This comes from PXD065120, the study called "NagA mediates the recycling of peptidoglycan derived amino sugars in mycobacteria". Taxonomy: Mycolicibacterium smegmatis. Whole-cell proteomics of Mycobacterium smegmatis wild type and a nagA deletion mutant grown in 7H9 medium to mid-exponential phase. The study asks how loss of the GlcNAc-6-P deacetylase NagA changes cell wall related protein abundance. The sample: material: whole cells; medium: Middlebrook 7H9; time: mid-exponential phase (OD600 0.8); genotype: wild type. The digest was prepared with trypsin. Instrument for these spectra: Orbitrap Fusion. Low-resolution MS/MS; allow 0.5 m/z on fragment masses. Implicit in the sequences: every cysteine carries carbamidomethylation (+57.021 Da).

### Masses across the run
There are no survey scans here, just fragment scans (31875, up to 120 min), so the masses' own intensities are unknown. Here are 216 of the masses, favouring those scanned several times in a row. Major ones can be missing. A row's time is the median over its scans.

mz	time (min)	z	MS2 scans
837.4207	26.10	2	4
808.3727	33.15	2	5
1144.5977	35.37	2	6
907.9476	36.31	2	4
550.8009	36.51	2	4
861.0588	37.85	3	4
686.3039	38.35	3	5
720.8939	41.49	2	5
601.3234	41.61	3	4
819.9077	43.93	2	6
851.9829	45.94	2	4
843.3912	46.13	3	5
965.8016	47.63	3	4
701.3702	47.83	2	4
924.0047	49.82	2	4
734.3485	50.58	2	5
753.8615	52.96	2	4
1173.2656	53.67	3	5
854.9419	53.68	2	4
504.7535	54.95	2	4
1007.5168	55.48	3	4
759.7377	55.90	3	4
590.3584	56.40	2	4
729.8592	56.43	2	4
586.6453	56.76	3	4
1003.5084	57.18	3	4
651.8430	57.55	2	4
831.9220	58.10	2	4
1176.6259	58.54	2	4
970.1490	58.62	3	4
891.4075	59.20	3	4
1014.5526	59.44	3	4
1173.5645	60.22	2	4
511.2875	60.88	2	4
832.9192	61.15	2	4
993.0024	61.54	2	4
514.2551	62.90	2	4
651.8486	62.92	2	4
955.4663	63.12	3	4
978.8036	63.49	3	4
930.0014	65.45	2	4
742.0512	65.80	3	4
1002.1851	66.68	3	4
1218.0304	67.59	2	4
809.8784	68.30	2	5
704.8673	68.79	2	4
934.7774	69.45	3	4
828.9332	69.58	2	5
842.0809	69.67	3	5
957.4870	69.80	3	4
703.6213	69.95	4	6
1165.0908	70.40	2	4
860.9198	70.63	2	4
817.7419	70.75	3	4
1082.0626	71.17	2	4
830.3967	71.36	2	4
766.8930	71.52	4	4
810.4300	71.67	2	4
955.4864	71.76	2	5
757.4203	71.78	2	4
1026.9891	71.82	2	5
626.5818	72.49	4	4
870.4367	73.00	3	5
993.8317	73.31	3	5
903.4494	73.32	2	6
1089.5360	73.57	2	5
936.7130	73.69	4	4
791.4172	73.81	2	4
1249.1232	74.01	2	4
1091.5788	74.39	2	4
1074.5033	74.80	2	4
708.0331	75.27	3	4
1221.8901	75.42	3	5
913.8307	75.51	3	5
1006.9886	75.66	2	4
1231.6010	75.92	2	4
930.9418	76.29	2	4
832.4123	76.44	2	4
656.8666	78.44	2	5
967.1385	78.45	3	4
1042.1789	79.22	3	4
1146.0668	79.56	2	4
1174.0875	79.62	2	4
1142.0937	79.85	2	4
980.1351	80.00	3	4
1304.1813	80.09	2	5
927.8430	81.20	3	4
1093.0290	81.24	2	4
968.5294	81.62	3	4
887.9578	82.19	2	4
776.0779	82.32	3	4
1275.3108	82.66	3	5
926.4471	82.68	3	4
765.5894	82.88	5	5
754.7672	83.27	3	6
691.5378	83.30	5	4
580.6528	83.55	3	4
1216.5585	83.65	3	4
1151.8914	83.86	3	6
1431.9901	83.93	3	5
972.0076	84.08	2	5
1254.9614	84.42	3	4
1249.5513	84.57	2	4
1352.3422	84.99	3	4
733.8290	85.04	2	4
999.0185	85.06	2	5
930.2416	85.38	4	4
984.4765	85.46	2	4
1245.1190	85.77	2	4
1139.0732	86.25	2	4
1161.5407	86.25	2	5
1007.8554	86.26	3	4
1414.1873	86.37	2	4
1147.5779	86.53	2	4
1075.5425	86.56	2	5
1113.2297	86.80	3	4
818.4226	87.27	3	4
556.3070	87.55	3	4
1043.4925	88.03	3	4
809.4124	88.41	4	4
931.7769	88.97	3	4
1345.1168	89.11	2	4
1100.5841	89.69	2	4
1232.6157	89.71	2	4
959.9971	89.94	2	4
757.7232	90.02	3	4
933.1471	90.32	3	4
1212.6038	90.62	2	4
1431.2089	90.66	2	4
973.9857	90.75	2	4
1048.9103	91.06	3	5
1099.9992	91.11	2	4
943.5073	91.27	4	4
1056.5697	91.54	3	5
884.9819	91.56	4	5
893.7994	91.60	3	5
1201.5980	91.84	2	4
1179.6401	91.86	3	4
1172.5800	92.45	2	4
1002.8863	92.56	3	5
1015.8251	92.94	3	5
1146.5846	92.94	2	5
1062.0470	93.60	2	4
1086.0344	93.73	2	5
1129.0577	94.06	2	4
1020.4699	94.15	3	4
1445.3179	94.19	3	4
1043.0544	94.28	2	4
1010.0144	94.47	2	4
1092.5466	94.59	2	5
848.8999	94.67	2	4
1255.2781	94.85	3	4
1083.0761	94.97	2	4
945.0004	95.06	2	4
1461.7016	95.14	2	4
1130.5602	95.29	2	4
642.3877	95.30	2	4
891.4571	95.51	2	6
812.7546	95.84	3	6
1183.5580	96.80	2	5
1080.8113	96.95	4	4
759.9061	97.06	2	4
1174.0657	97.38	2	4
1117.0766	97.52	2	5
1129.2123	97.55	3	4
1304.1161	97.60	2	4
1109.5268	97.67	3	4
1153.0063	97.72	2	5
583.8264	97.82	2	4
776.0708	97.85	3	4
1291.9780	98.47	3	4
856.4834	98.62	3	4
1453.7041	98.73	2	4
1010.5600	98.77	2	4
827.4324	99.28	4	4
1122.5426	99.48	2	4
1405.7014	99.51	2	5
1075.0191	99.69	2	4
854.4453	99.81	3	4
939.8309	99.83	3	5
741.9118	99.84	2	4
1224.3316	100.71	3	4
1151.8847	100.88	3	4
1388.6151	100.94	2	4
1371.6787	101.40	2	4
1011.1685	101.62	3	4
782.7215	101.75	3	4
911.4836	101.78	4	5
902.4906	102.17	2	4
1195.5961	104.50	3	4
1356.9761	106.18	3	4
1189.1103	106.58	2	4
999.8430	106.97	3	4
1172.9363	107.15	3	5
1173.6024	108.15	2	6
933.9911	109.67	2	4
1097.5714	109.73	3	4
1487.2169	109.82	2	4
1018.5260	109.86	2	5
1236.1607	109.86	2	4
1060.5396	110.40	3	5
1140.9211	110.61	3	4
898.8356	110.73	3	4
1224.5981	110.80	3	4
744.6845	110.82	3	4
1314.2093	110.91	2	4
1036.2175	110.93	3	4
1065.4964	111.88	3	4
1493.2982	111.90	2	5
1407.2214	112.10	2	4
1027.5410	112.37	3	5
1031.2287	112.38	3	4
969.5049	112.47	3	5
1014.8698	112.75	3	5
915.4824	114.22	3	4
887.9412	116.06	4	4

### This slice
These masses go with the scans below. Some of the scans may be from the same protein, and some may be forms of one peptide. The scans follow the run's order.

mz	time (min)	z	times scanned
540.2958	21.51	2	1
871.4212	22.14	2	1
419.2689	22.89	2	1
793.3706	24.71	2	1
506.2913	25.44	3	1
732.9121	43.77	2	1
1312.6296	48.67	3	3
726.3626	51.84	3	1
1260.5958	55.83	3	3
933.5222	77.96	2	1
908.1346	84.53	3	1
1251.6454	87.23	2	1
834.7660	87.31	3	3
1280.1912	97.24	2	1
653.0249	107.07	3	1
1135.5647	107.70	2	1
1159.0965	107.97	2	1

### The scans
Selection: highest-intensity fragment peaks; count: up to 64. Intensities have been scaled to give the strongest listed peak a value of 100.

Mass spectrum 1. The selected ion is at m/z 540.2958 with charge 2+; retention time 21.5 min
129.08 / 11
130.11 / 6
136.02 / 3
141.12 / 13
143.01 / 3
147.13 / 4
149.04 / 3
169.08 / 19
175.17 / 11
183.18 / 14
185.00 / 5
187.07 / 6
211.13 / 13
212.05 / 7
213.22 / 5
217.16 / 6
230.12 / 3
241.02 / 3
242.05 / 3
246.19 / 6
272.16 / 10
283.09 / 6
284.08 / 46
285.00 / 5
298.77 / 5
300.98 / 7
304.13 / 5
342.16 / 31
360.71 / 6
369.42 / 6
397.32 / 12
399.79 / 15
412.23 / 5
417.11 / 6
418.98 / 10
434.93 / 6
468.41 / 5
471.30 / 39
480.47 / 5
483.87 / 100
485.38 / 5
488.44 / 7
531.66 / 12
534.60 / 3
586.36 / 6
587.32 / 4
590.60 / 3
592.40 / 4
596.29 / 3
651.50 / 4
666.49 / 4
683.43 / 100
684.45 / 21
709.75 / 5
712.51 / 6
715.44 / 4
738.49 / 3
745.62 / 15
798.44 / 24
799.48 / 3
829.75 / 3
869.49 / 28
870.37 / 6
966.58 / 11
Top candidate: LPADPDAKPR
Posterior probability: 0.99
Source protein: Alcohol dehydrogenase (MSMEG_2079, A0QU52)
Fragment ions:
y1: 175.17
y2: 272.16
y4: 471.30
y5: 586.36
y6: 683.43
y6^2: 342.16
y7: 798.44
y7^2: 399.79
y8: 869.49
y9: 966.58
y9^2: 483.87
b2: 211.13
b4: 397.32
y6-NH3: 666.49
a2: 183.18
prec-H2O^2: 531.66
y6 isotope: 684.45
y7 isotope: 799.48
y8 isotope: 870.37

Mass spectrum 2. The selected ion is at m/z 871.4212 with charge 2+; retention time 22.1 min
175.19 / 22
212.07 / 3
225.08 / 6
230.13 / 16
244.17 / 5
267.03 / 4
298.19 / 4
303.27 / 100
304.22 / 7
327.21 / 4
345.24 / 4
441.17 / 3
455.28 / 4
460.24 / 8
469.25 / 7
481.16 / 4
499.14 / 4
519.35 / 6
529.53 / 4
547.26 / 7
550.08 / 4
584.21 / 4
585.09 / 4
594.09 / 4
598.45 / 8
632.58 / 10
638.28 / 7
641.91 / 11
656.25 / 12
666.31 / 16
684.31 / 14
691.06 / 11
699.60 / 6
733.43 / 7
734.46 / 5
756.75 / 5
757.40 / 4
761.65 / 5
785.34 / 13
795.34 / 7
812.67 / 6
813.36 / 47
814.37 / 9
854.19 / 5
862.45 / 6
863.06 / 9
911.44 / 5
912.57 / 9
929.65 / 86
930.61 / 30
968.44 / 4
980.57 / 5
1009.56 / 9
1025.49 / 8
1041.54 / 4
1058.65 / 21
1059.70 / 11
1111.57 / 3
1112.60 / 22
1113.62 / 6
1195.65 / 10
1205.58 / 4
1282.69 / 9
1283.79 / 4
Top candidate: TQDDSHEPVTITDKR
Posterior probability: 0.99
Source protein: Protein GrpE (grpE, A0QQC9)
Fragment ions:
y1: 175.19
y2: 303.27
y5: 632.58
y6: 733.43
y8: 929.65
y9: 1058.65
y10: 1195.65
y10^2: 598.45
y11: 1282.69
y11^2: 641.91
y12^2: 699.60
b2: 230.13
b3: 345.24
b4: 460.24
b5: 547.26
b6: 684.31
b7: 813.36
b9: 1009.56
y8-NH3: 912.57
y9-NH3: 1041.54
b2-H2O: 212.07
b3-H2O: 327.21
b6-H2O: 666.31
b7-H2O: 795.34
b11-H2O: 1205.58
a6: 656.25
a7: 785.34
prec-H2O^2: 862.45
b7 isotope: 814.37
y8 isotope: 930.61
y9 isotope: 1059.70
y11 isotope: 1283.79

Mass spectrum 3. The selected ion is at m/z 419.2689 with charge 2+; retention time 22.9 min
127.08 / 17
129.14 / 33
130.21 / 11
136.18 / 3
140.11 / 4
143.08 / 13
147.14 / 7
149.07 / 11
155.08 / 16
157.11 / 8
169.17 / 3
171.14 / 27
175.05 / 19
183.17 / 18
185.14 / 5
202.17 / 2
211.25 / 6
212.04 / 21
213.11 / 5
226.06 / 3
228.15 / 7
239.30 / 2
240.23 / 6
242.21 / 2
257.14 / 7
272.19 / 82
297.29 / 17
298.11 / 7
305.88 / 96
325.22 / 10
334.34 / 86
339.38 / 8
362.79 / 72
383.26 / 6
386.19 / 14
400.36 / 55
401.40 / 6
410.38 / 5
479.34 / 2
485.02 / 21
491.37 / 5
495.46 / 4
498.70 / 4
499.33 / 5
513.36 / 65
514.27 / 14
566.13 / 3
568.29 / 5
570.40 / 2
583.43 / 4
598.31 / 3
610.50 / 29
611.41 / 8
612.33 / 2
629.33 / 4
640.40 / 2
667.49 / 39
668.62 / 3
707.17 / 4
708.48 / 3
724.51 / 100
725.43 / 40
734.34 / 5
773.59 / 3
Top candidate: LGGPLKPR
Posterior probability: 0.99
Source protein: Alcohol dehydrogenase (MSMEG_2079, A0QU52)
Fragment ions:
y1: 175.05
y2: 272.19
y3: 400.36
y4: 513.36
y5: 610.50
y5^2: 305.88
y6: 667.49
y6^2: 334.34
y7: 724.51
y7^2: 362.79
b2: 171.14
b3: 228.15
b4: 325.22
y1-H2O: 157.11
y3-NH3: 383.26
a2: 143.08
y3 isotope: 401.40
y4 isotope: 514.27
y5 isotope: 611.41
y6 isotope: 668.62
y7 isotope: 725.43

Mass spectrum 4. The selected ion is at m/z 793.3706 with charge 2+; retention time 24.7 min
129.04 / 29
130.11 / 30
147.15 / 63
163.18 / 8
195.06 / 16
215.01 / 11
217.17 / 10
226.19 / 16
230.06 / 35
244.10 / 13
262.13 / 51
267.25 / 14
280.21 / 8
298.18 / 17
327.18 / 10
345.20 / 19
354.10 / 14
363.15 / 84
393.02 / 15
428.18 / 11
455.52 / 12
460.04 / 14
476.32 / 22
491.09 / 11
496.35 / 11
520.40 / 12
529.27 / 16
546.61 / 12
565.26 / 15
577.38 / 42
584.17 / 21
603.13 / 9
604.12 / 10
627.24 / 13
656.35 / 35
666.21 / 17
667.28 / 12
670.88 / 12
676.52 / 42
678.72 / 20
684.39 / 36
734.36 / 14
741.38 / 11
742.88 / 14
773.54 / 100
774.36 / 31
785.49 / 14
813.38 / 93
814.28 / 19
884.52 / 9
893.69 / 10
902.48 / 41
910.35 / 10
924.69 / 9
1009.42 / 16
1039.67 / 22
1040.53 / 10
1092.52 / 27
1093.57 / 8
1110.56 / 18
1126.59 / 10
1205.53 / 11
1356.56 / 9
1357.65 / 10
Against scan 2, this peptide measures about 156.10 Da lighter. Shared peaks include scan 2's b2, b3, b4, b6, b7 and b9. Moved by the same mass: that scan's y2 to 147.15 (y1 here), y5 to 476.32 (y4 here), y6 to 577.38 (y5 here), y8 to 773.54 (y7 here), y9 to 902.48 (y8 here).
Top candidate: TQDDSHEPVTITDK
Posterior probability: 0.99
Source protein: Protein GrpE (grpE, A0QQC9)
Fragment ions:
y1: 147.15
y2: 262.13
y3: 363.15
y4: 476.32
y5: 577.38
y6: 676.52
y7: 773.54
y8: 902.48
y9: 1039.67
y9^2: 520.40
y10: 1126.59
y12: 1356.56
y13^2: 742.88
b2: 230.06
b3: 345.20
b4: 460.04
b6: 684.39
b7: 813.38
b8: 910.35
b9: 1009.42
b10: 1110.56
y1-NH3: 130.11
y2-H2O: 244.10
y8-H2O: 884.52
b3-H2O: 327.18
b5-H2O: 529.27
b6-H2O: 666.21
b10-H2O: 1092.52
b11-H2O: 1205.53
a6: 656.35
y7 isotope: 774.36
b7 isotope: 814.28
y9 isotope: 1040.53
b10-H2O isotope: 1093.57
y12 isotope: 1357.65

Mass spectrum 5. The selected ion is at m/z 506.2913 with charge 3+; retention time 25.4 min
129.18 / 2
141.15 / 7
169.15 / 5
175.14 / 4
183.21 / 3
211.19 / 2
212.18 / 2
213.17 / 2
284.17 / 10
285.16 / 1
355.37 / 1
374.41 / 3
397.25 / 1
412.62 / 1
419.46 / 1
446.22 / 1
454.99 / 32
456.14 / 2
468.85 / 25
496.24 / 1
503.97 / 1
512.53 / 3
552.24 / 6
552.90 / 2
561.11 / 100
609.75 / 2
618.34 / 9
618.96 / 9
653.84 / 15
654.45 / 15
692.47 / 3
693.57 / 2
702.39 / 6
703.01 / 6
Compared with scan 1, this peptide measures about 437.28 Da heavier. The peaks in common include that scan's b2 and y1. Shifted by that mass, divided by the ion's charge: scan 1's y6^2 to 561.11 (y10^2 here), y7^2 to 618.34 (y11^2 here), y9^2 to 702.39 (y13^2 here).
Top candidate: LPADPDAKPRPLAR
Posterior probability: 0.99
Source protein: Alcohol dehydrogenase (MSMEG_2079, A0QU52)
Fragment ions:
y1: 175.14
y8^2: 454.99
y9^2: 512.53
y10^2: 561.11
y10^3: 374.41
y11^2: 618.34
y12^2: 653.84
y13^2: 702.39
y13^3: 468.85
b2: 211.19
y6-NH3: 692.47
a2: 183.21

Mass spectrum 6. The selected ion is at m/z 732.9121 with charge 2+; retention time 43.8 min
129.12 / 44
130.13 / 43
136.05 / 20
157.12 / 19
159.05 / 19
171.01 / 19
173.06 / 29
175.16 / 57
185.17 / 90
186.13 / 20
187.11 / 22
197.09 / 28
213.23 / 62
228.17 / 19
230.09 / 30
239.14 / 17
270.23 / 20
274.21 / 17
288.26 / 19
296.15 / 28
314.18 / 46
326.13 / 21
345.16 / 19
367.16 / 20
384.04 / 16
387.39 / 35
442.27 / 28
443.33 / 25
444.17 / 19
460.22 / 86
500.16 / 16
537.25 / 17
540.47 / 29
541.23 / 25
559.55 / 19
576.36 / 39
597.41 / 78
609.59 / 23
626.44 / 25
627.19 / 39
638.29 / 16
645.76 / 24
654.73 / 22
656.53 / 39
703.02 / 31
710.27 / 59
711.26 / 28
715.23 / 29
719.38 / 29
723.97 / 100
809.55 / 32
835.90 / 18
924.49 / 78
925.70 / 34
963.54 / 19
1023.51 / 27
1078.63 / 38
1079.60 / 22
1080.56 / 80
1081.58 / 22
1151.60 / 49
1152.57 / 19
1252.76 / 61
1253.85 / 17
Top candidate: LVTAGVDVLHPSTR
Posterior probability: 0.99
Source protein: Oxidoreductase (MSMEG_3137, A0QX14)
Fragment ions:
y1: 175.16
y4: 460.22
y5: 597.41
y6: 710.27
y7: 809.55
y8: 924.49
y9: 1023.51
y10: 1080.56
y11: 1151.60
y11^2: 576.36
y12: 1252.76
y12^2: 627.19
b2: 213.23
b3: 314.18
b5: 442.27
b7: 656.53
y1-H2O: 157.12
y3-H2O: 345.16
b3-H2O: 296.15
b4-H2O: 367.16
b7-H2O: 638.29
a2: 185.17
prec-H2O^2: 723.97
y6 isotope: 711.26
y10 isotope: 1081.58
y11 isotope: 1152.57
y12 isotope: 1253.85

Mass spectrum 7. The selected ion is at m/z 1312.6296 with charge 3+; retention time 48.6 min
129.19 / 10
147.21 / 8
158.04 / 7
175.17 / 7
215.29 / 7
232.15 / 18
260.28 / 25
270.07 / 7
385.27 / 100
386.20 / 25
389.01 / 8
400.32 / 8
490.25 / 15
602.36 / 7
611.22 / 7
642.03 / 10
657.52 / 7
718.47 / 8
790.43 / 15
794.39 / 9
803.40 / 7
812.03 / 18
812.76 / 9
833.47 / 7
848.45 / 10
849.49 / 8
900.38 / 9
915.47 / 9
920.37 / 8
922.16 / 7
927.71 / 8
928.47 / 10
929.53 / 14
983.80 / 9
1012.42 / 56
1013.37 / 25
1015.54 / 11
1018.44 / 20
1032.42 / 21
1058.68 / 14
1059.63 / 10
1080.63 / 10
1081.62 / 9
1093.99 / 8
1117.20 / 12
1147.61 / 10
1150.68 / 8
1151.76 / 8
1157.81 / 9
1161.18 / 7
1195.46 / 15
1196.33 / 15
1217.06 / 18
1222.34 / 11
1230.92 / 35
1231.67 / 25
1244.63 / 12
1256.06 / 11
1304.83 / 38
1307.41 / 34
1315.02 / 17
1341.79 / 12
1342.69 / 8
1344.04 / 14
Top candidate: RIDPETGEVREPAATPQGSAPASAAPETGGDSDEVTELK
Posterior probability: 0.90
Source protein: Protein GrpE (grpE, A0QQC9)
Fragment ions:
y1: 147.21
y2: 260.28
y4: 490.25
y6: 718.47
y7: 833.47
y8: 920.37
y24^2: 1157.81
b2: 270.07
b3: 385.27
b5: 611.22
b11^2: 642.03
b15^2: 812.03
b20^2: 1032.42
b21^2: 1080.63
b24^2: 1195.46
b25^2: 1230.92
b27^2: 1344.04
y9-NH3: 1018.44
b23-H2O^2: 1150.68
a1 or y1-H2O: 129.19
b3 isotope: 386.20

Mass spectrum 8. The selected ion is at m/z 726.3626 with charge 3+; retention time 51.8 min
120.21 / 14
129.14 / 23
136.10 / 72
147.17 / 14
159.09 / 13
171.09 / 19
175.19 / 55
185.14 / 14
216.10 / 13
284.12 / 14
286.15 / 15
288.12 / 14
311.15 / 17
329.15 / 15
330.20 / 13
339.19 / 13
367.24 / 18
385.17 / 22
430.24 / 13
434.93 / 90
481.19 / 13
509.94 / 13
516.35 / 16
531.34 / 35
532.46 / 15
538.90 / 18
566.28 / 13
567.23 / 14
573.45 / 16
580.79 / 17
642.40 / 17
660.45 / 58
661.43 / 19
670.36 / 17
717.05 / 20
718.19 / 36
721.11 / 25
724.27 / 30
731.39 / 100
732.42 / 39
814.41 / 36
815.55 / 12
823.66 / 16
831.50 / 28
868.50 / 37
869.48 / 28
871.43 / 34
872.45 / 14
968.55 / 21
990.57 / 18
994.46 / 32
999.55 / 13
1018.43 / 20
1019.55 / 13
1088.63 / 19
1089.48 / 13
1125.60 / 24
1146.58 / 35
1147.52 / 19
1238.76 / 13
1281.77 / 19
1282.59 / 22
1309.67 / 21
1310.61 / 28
Top candidate: LRDNSLDGFAGYHAETALAR
Posterior probability: 0.99
Source protein: Oxidoreductase (MSMEG_3137, A0QX14)
Fragment ions:
y1: 175.19
y4: 430.24
y5: 531.34
y6: 660.45
y7: 731.39
y8: 868.50
y8^2: 434.93
y9^2: 516.35
y10: 1088.63
y11^2: 580.79
b3: 385.17
b7: 814.41
b8: 871.43
b9: 1018.43
b9^2: 509.94
b11: 1146.58
b12: 1309.67
y6-H2O: 642.40
b3-H2O: 367.24
b4-H2O: 481.19
a9: 990.57
imm. F: 120.21
imm. Y: 136.10
y5 isotope: 532.46
y6 isotope: 661.43
y7 isotope: 732.42
b7 isotope: 815.55
b8 isotope: 872.45
b9 isotope: 1019.55
b11 isotope: 1147.52

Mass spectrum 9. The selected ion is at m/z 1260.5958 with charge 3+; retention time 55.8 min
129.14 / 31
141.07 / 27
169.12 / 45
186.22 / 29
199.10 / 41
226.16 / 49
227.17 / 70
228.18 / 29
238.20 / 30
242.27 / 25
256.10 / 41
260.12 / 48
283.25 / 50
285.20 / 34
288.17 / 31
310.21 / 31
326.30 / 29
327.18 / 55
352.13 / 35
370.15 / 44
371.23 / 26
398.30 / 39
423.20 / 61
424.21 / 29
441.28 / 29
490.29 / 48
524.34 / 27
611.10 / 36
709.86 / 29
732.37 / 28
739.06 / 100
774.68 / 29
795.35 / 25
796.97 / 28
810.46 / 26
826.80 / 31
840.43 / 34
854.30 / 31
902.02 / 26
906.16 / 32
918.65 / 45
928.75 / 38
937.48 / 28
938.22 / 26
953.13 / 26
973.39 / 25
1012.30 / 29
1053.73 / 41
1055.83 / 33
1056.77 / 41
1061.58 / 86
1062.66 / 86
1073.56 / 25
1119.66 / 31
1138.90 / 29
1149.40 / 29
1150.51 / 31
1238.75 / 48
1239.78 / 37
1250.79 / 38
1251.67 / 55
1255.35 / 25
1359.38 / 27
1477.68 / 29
Top candidate: IDPETGEVREPAATPQGSAPASAAPETGGDSDEVTELK
Posterior probability: 0.60
Source protein: Protein GrpE (grpE, A0QQC9), if the peptide is right
Fragment ions:
y2: 260.12
y4: 490.29
y11: 1149.40
y12: 1250.79
y14^2: 739.06
y15^2: 774.68
y19^2: 937.48
y20^2: 973.39
y32^3: 1056.77
b3: 326.30
b18^2: 918.65
y1-H2O: 129.14
y2-H2O: 242.27

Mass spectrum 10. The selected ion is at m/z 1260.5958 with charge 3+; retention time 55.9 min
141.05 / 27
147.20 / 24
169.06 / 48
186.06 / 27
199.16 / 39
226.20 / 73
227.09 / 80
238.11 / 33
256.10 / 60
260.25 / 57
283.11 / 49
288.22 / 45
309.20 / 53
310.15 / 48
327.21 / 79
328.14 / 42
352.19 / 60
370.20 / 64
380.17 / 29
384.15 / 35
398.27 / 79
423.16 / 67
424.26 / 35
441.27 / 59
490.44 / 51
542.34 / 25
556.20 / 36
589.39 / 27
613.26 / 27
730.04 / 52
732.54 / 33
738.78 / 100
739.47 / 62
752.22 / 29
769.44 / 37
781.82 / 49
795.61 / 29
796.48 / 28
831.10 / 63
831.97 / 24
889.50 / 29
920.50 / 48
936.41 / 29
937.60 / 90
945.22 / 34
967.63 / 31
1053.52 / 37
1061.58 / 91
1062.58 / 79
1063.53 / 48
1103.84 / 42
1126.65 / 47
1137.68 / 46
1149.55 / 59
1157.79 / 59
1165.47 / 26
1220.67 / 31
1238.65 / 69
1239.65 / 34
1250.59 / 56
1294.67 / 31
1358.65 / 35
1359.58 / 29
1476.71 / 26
Compared with scan 7, the neutral mass is about 156.10 Da lighter. The peaks in common include that scan's y1, y2, y4, y8 and y24^2.
Top candidate: IDPETGEVREPAATPQGSAPASAAPETGGDSDEVTELK
Posterior probability: 0.90
Source protein: Protein GrpE (grpE, A0QQC9)
Fragment ions:
y1: 147.20
y2: 260.25
y4: 490.44
y5: 589.39
y8: 920.50
y11: 1149.55
y12: 1250.59
y14: 1476.71
y19^2: 937.60
y24^2: 1157.79
b5: 556.20
b6: 613.26
b10: 1126.65
b12: 1294.67

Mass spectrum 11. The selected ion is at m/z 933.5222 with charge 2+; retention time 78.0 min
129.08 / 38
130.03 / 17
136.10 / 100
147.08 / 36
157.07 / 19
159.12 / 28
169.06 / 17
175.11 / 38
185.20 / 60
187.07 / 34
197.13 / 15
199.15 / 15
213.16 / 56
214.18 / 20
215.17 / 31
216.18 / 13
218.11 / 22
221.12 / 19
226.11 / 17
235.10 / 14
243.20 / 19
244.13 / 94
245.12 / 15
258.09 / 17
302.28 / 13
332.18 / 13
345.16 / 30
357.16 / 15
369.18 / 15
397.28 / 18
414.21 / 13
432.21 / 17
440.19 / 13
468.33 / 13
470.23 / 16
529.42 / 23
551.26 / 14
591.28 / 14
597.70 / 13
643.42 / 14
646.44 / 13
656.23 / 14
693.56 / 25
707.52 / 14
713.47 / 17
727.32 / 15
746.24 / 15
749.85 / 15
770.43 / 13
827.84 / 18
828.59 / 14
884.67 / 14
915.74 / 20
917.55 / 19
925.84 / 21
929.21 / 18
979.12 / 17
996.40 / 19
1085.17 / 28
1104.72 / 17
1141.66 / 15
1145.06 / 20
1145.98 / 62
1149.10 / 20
Top candidate: VLYSSVNFKDALALTPK
Posterior probability: 0.99
Source protein: Alcohol dehydrogenase (MSMEG_2079, A0QU52)
Fragment ions:
y1: 147.08
y2: 244.13
y3: 345.16
y5: 529.42
y7: 713.47
y8: 828.59
b2: 213.16
y1-H2O: 129.08
y2-H2O: 226.11
a2: 185.20
imm. Y: 136.10

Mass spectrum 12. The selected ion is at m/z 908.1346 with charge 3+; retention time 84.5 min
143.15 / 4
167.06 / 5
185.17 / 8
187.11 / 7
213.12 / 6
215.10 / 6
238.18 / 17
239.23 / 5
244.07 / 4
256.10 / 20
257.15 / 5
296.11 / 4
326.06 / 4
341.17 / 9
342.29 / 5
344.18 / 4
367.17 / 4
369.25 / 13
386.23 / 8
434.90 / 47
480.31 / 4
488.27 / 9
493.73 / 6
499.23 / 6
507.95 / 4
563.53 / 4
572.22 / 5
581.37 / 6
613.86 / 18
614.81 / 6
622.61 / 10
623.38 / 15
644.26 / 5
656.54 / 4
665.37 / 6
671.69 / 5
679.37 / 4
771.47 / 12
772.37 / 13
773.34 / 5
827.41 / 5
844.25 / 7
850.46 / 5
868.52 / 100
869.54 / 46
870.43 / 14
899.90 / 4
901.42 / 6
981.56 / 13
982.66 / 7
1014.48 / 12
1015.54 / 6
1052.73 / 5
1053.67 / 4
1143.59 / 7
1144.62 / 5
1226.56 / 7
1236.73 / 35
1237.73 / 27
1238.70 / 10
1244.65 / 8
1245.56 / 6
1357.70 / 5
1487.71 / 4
Top candidate: TDGDRVEAGLETLEPSALPPGEVTIR
Posterior probability: 0.99
Source protein: Alcohol dehydrogenase (MSMEG_2079, A0QU52)
Fragment ions:
y4: 488.27
y7: 771.47
y7^2: 386.23
y8: 868.52
y8^2: 434.90
y9: 981.56
y10: 1052.73
y12: 1236.73
b6: 644.26
b9: 901.42
b10: 1014.48
b10^2: 507.95
b11: 1143.59
b12: 1244.65
b12^2: 622.61
b13: 1357.70
b13^2: 679.37
y8-H2O: 850.46
b3-H2O: 256.10
b12-H2O: 1226.56
b12-H2O^2: 613.86
y8 isotope: 869.54
y9 isotope: 982.66
b10 isotope: 1015.54
b11 isotope: 1144.62
y12 isotope: 1237.73
b12 isotope: 1245.56

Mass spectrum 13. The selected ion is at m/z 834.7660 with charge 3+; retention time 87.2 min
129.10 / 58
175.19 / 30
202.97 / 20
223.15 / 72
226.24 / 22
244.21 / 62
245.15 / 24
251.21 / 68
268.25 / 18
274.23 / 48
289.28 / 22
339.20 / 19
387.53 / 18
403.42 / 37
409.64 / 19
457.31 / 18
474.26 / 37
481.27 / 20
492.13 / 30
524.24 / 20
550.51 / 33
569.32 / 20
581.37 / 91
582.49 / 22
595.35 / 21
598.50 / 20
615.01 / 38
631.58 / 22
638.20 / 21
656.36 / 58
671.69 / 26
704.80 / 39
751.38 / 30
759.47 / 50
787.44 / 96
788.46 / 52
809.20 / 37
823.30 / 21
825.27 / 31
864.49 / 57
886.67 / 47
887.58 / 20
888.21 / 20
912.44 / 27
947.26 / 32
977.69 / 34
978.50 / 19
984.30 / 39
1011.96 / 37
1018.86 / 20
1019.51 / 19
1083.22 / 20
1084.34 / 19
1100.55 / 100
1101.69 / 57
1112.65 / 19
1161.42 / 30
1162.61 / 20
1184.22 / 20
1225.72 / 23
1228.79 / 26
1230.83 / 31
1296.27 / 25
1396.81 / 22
Top candidate: HLDDVTHEVDIKDVVGVIDEVR
Posterior probability: 0.99
Source protein: Alcohol dehydrogenase (MSMEG_2079, A0QU52)
Fragment ions:
y1: 175.19
y2: 274.23
y3: 403.42
y5: 631.58
y7: 787.44
y8: 886.67
y10: 1100.55
y11: 1228.79
y11^2: 615.01
y12^2: 671.69
y18^2: 1011.96
b2: 251.21
b4: 481.27
b7^2: 409.64
b8^2: 474.26
b9^2: 524.24
b10: 1161.42
b10^2: 581.37
b11^2: 638.20
b13^2: 759.47
b14^2: 809.20
b18-H2O^2: 984.30
a2: 223.15
y7 isotope: 788.46
y8 isotope: 887.58
y10 isotope: 1101.69
b10 isotope: 1162.61

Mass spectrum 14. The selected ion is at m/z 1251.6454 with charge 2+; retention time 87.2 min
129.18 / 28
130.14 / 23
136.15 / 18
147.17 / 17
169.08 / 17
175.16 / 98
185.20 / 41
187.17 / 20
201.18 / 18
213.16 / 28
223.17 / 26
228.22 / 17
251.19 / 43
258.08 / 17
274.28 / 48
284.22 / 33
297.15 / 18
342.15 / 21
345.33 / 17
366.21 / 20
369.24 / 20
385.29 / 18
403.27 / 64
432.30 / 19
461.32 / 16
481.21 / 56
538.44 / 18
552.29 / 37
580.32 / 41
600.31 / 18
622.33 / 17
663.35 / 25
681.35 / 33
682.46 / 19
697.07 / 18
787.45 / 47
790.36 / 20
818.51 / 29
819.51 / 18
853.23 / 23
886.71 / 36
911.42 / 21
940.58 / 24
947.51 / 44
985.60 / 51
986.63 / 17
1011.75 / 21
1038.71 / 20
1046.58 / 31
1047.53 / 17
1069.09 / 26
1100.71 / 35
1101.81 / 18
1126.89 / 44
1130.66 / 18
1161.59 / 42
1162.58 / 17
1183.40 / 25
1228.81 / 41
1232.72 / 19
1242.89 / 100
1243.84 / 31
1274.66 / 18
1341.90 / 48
The same neutral mass as scan 13, at another charge and at about the same time. The peaks in common include scan 13's y1, y2, y3, y7, y8, y10, y11 and y18^2.
Top candidate: HLDDVTHEVDIKDVVGVIDEVR
Posterior probability: 0.99
Source protein: Alcohol dehydrogenase (MSMEG_2079, A0QU52)
Fragment ions:
y1: 175.16
y2: 274.28
y3: 403.27
y7: 787.45
y8: 886.71
y9: 985.60
y10: 1100.71
y11: 1228.81
y12: 1341.90
y18^2: 1011.75
y19^2: 1069.09
y20^2: 1126.89
y21^2: 1183.40
b2: 251.19
b3: 366.21
b4: 481.21
b5: 580.32
b6: 681.35
b7: 818.51
b8: 947.51
b9: 1046.58
b10: 1161.59
b11: 1274.66
y3-H2O: 385.29
b6-H2O: 663.35
a2: 223.17
a7: 790.36
prec-H2O^2: 1242.89
b7 isotope: 819.51
y9 isotope: 986.63
b9 isotope: 1047.53
y10 isotope: 1101.81
b10 isotope: 1162.58

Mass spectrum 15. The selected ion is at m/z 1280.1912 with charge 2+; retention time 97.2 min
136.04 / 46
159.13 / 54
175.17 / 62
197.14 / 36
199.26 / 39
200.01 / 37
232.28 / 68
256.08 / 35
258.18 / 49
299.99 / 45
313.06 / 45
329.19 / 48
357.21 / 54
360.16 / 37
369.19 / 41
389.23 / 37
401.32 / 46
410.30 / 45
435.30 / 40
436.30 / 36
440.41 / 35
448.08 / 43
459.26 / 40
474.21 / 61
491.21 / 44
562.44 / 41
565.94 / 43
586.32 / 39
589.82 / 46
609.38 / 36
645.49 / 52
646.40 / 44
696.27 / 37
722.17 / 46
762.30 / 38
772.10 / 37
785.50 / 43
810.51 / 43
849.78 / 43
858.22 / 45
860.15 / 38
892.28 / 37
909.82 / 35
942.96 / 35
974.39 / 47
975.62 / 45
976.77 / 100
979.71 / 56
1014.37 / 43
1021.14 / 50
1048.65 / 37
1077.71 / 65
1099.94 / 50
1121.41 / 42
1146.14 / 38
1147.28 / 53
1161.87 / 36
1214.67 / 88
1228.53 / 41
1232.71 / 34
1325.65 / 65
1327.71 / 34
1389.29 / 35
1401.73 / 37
Top candidate: YGGAVAASGLTGGVALHTTVMPFILR
Posterior probability: 0.90
Source protein: Alcohol dehydrogenase (MSMEG_2079, A0QU52)
Fragment ions:
y1: 175.17
y3: 401.32
y5: 645.49
y9: 1077.71
y10: 1214.67
y11: 1327.71
y20^2: 1021.14
b15: 1232.71

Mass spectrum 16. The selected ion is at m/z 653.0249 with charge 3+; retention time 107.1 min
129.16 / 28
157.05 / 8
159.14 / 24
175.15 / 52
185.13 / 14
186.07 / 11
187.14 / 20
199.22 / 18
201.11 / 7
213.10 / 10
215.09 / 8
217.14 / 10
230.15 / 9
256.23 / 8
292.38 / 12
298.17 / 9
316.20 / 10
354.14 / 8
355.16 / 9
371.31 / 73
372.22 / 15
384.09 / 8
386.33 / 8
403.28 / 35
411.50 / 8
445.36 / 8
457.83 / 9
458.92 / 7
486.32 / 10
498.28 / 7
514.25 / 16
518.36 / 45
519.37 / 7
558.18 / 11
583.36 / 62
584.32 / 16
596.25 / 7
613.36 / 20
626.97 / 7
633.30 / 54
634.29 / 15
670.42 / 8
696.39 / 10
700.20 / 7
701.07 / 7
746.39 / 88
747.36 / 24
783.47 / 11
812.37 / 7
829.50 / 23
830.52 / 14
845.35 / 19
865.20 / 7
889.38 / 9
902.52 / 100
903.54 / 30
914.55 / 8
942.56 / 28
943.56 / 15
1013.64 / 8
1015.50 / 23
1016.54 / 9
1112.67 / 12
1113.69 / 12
Top candidate: TKANVVSELLGVLDDLDR
Posterior probability: 0.99
Source protein: Protein GrpE (grpE, A0QQC9)
Fragment ions:
y1: 175.15
y3: 403.28
y4: 518.36
y5: 633.30
y6: 746.39
y7: 845.35
y8: 902.52
y9: 1015.50
b2: 230.15
b5: 514.25
b6: 613.36
b8: 829.50
b9: 942.56
b11: 1112.67
b8-NH3: 812.37
a5: 486.32
y5 isotope: 634.29
y6 isotope: 747.36
b8 isotope: 830.52
y8 isotope: 903.54
b9 isotope: 943.56
y9 isotope: 1016.54

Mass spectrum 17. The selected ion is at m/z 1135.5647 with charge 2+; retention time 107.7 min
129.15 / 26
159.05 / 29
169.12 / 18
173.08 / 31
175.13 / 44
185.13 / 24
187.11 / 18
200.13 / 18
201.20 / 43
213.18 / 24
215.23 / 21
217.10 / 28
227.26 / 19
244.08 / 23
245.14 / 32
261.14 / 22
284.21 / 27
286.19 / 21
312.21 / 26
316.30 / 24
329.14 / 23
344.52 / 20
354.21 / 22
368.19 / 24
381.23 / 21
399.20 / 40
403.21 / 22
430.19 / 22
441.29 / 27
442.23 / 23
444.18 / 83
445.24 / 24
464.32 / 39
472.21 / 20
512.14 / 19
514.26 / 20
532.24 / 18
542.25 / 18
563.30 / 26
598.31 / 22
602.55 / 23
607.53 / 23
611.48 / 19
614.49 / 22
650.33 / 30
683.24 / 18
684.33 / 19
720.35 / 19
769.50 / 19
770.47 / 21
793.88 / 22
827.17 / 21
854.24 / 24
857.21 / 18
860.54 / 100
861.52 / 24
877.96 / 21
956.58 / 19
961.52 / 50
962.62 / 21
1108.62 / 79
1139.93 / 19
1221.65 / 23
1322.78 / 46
Top candidate: TDSLDTSLDTLFTPLSVGTMR
Posterior probability: 0.99
Source protein: Oxidoreductase (MSMEG_3137, A0QX14)
Fragment ions:
y1: 175.13
y4: 464.32
y5: 563.30
y6: 650.33
y8: 860.54
y9: 961.52
y10: 1108.62
y11: 1221.65
y11^2: 611.48
y12: 1322.78
b2: 217.10
b5: 532.24
b7: 720.35
b3-H2O: 286.19
b4-H2O: 399.20
b5-H2O: 514.26
y8 isotope: 861.52
y9 isotope: 962.62

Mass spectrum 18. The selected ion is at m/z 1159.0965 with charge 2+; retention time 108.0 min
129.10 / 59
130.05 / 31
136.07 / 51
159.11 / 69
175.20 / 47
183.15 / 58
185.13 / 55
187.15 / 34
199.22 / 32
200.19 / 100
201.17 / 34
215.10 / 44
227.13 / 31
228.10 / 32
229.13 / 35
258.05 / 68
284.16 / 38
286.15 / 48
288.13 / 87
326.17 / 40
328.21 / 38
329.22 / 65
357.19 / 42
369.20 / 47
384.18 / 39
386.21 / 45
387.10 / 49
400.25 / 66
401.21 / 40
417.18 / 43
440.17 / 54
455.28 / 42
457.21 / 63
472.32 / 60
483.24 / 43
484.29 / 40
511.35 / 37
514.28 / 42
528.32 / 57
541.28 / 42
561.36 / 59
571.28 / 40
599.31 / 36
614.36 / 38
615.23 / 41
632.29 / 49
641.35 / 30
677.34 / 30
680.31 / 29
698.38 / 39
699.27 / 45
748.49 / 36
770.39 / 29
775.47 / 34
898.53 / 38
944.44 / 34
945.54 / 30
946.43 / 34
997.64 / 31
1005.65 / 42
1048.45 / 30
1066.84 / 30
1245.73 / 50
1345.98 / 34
Top candidate: AQWAAAVDCVGGATLADVLSTLK
Posterior probability: 0.90
Source protein: Alcohol dehydrogenase (MSMEG_2079, A0QU52)
Fragment ions:
y5: 561.36
y7: 775.47
y13: 1245.73
b2: 200.19
b3: 386.21
b4: 457.21
b5: 528.32
b6: 599.31
b7: 698.38
y1-H2O: 129.10
b3-NH3: 369.20
b4-NH3: 440.17
b7-H2O: 680.31
imm. W: 159.11

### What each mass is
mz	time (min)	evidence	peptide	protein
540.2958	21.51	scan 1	LPADPDAKPR	Alcohol dehydrogenase (A0QU52)
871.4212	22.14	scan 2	TQDDSHEPVTITDKR	grpE
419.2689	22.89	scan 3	LGGPLKPR	Alcohol dehydrogenase (A0QU52)
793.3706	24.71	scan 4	TQDDSHEPVTITDK	grpE
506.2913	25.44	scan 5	LPADPDAKPRPLAR	Alcohol dehydrogenase (A0QU52)
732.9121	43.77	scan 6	LVTAGVDVLHPSTR	Oxidoreductase (A0QX14)
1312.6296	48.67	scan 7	RIDPETGEVREPAATPQGSAPASAAPETGGDSDEVTELK	grpE
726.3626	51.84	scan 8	LRDNSLDGFAGYHAETALAR	Oxidoreductase (A0QX14)
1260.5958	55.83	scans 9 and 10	IDPETGEVREPAATPQGSAPASAAPETGGDSDEVTELK	grpE
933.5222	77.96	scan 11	VLYSSVNFKDALALTPK	Alcohol dehydrogenase (A0QU52)
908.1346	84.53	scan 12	TDGDRVEAGLETLEPSALPPGEVTIR	Alcohol dehydrogenase (A0QU52)
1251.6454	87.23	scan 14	HLDDVTHEVDIKDVVGVIDEVR	Alcohol dehydrogenase (A0QU52)
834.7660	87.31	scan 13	HLDDVTHEVDIKDVVGVIDEVR	Alcohol dehydrogenase (A0QU52)
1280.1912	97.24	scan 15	YGGAVAASGLTGGVALHTTVMPFILR	Alcohol dehydrogenase (A0QU52)
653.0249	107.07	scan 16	TKANVVSELLGVLDDLDR	grpE
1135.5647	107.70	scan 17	TDSLDTSLDTLFTPLSVGTMR	Oxidoreductase (A0QX14)
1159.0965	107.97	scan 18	AQWAAAVDCVGGATLADVLSTLK	Alcohol dehydrogenase (A0QU52)

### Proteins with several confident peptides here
- Scans 1, 3, 5, 11, 12, 13, 14, 15 and 18: 8 peptides of Alcohol dehydrogenase (MSMEG_2079, A0QU52). These scans cover residues 11-53, 201-263 and 287-316 of its 332 residues.
- Scans 2, 4, 7, 10 and 16: 5 peptides of Protein GrpE (grpE, A0QQC9). These scans cover residues 2-55 and 83-100 of its 216 residues. Scan 9 may belong here too.
- Scans 6, 8 and 17: 3 peptides of Oxidoreductase (MSMEG_3137, A0QX14). These scans cover residues 2-22, 251-264 and 348-367 of its 369 residues.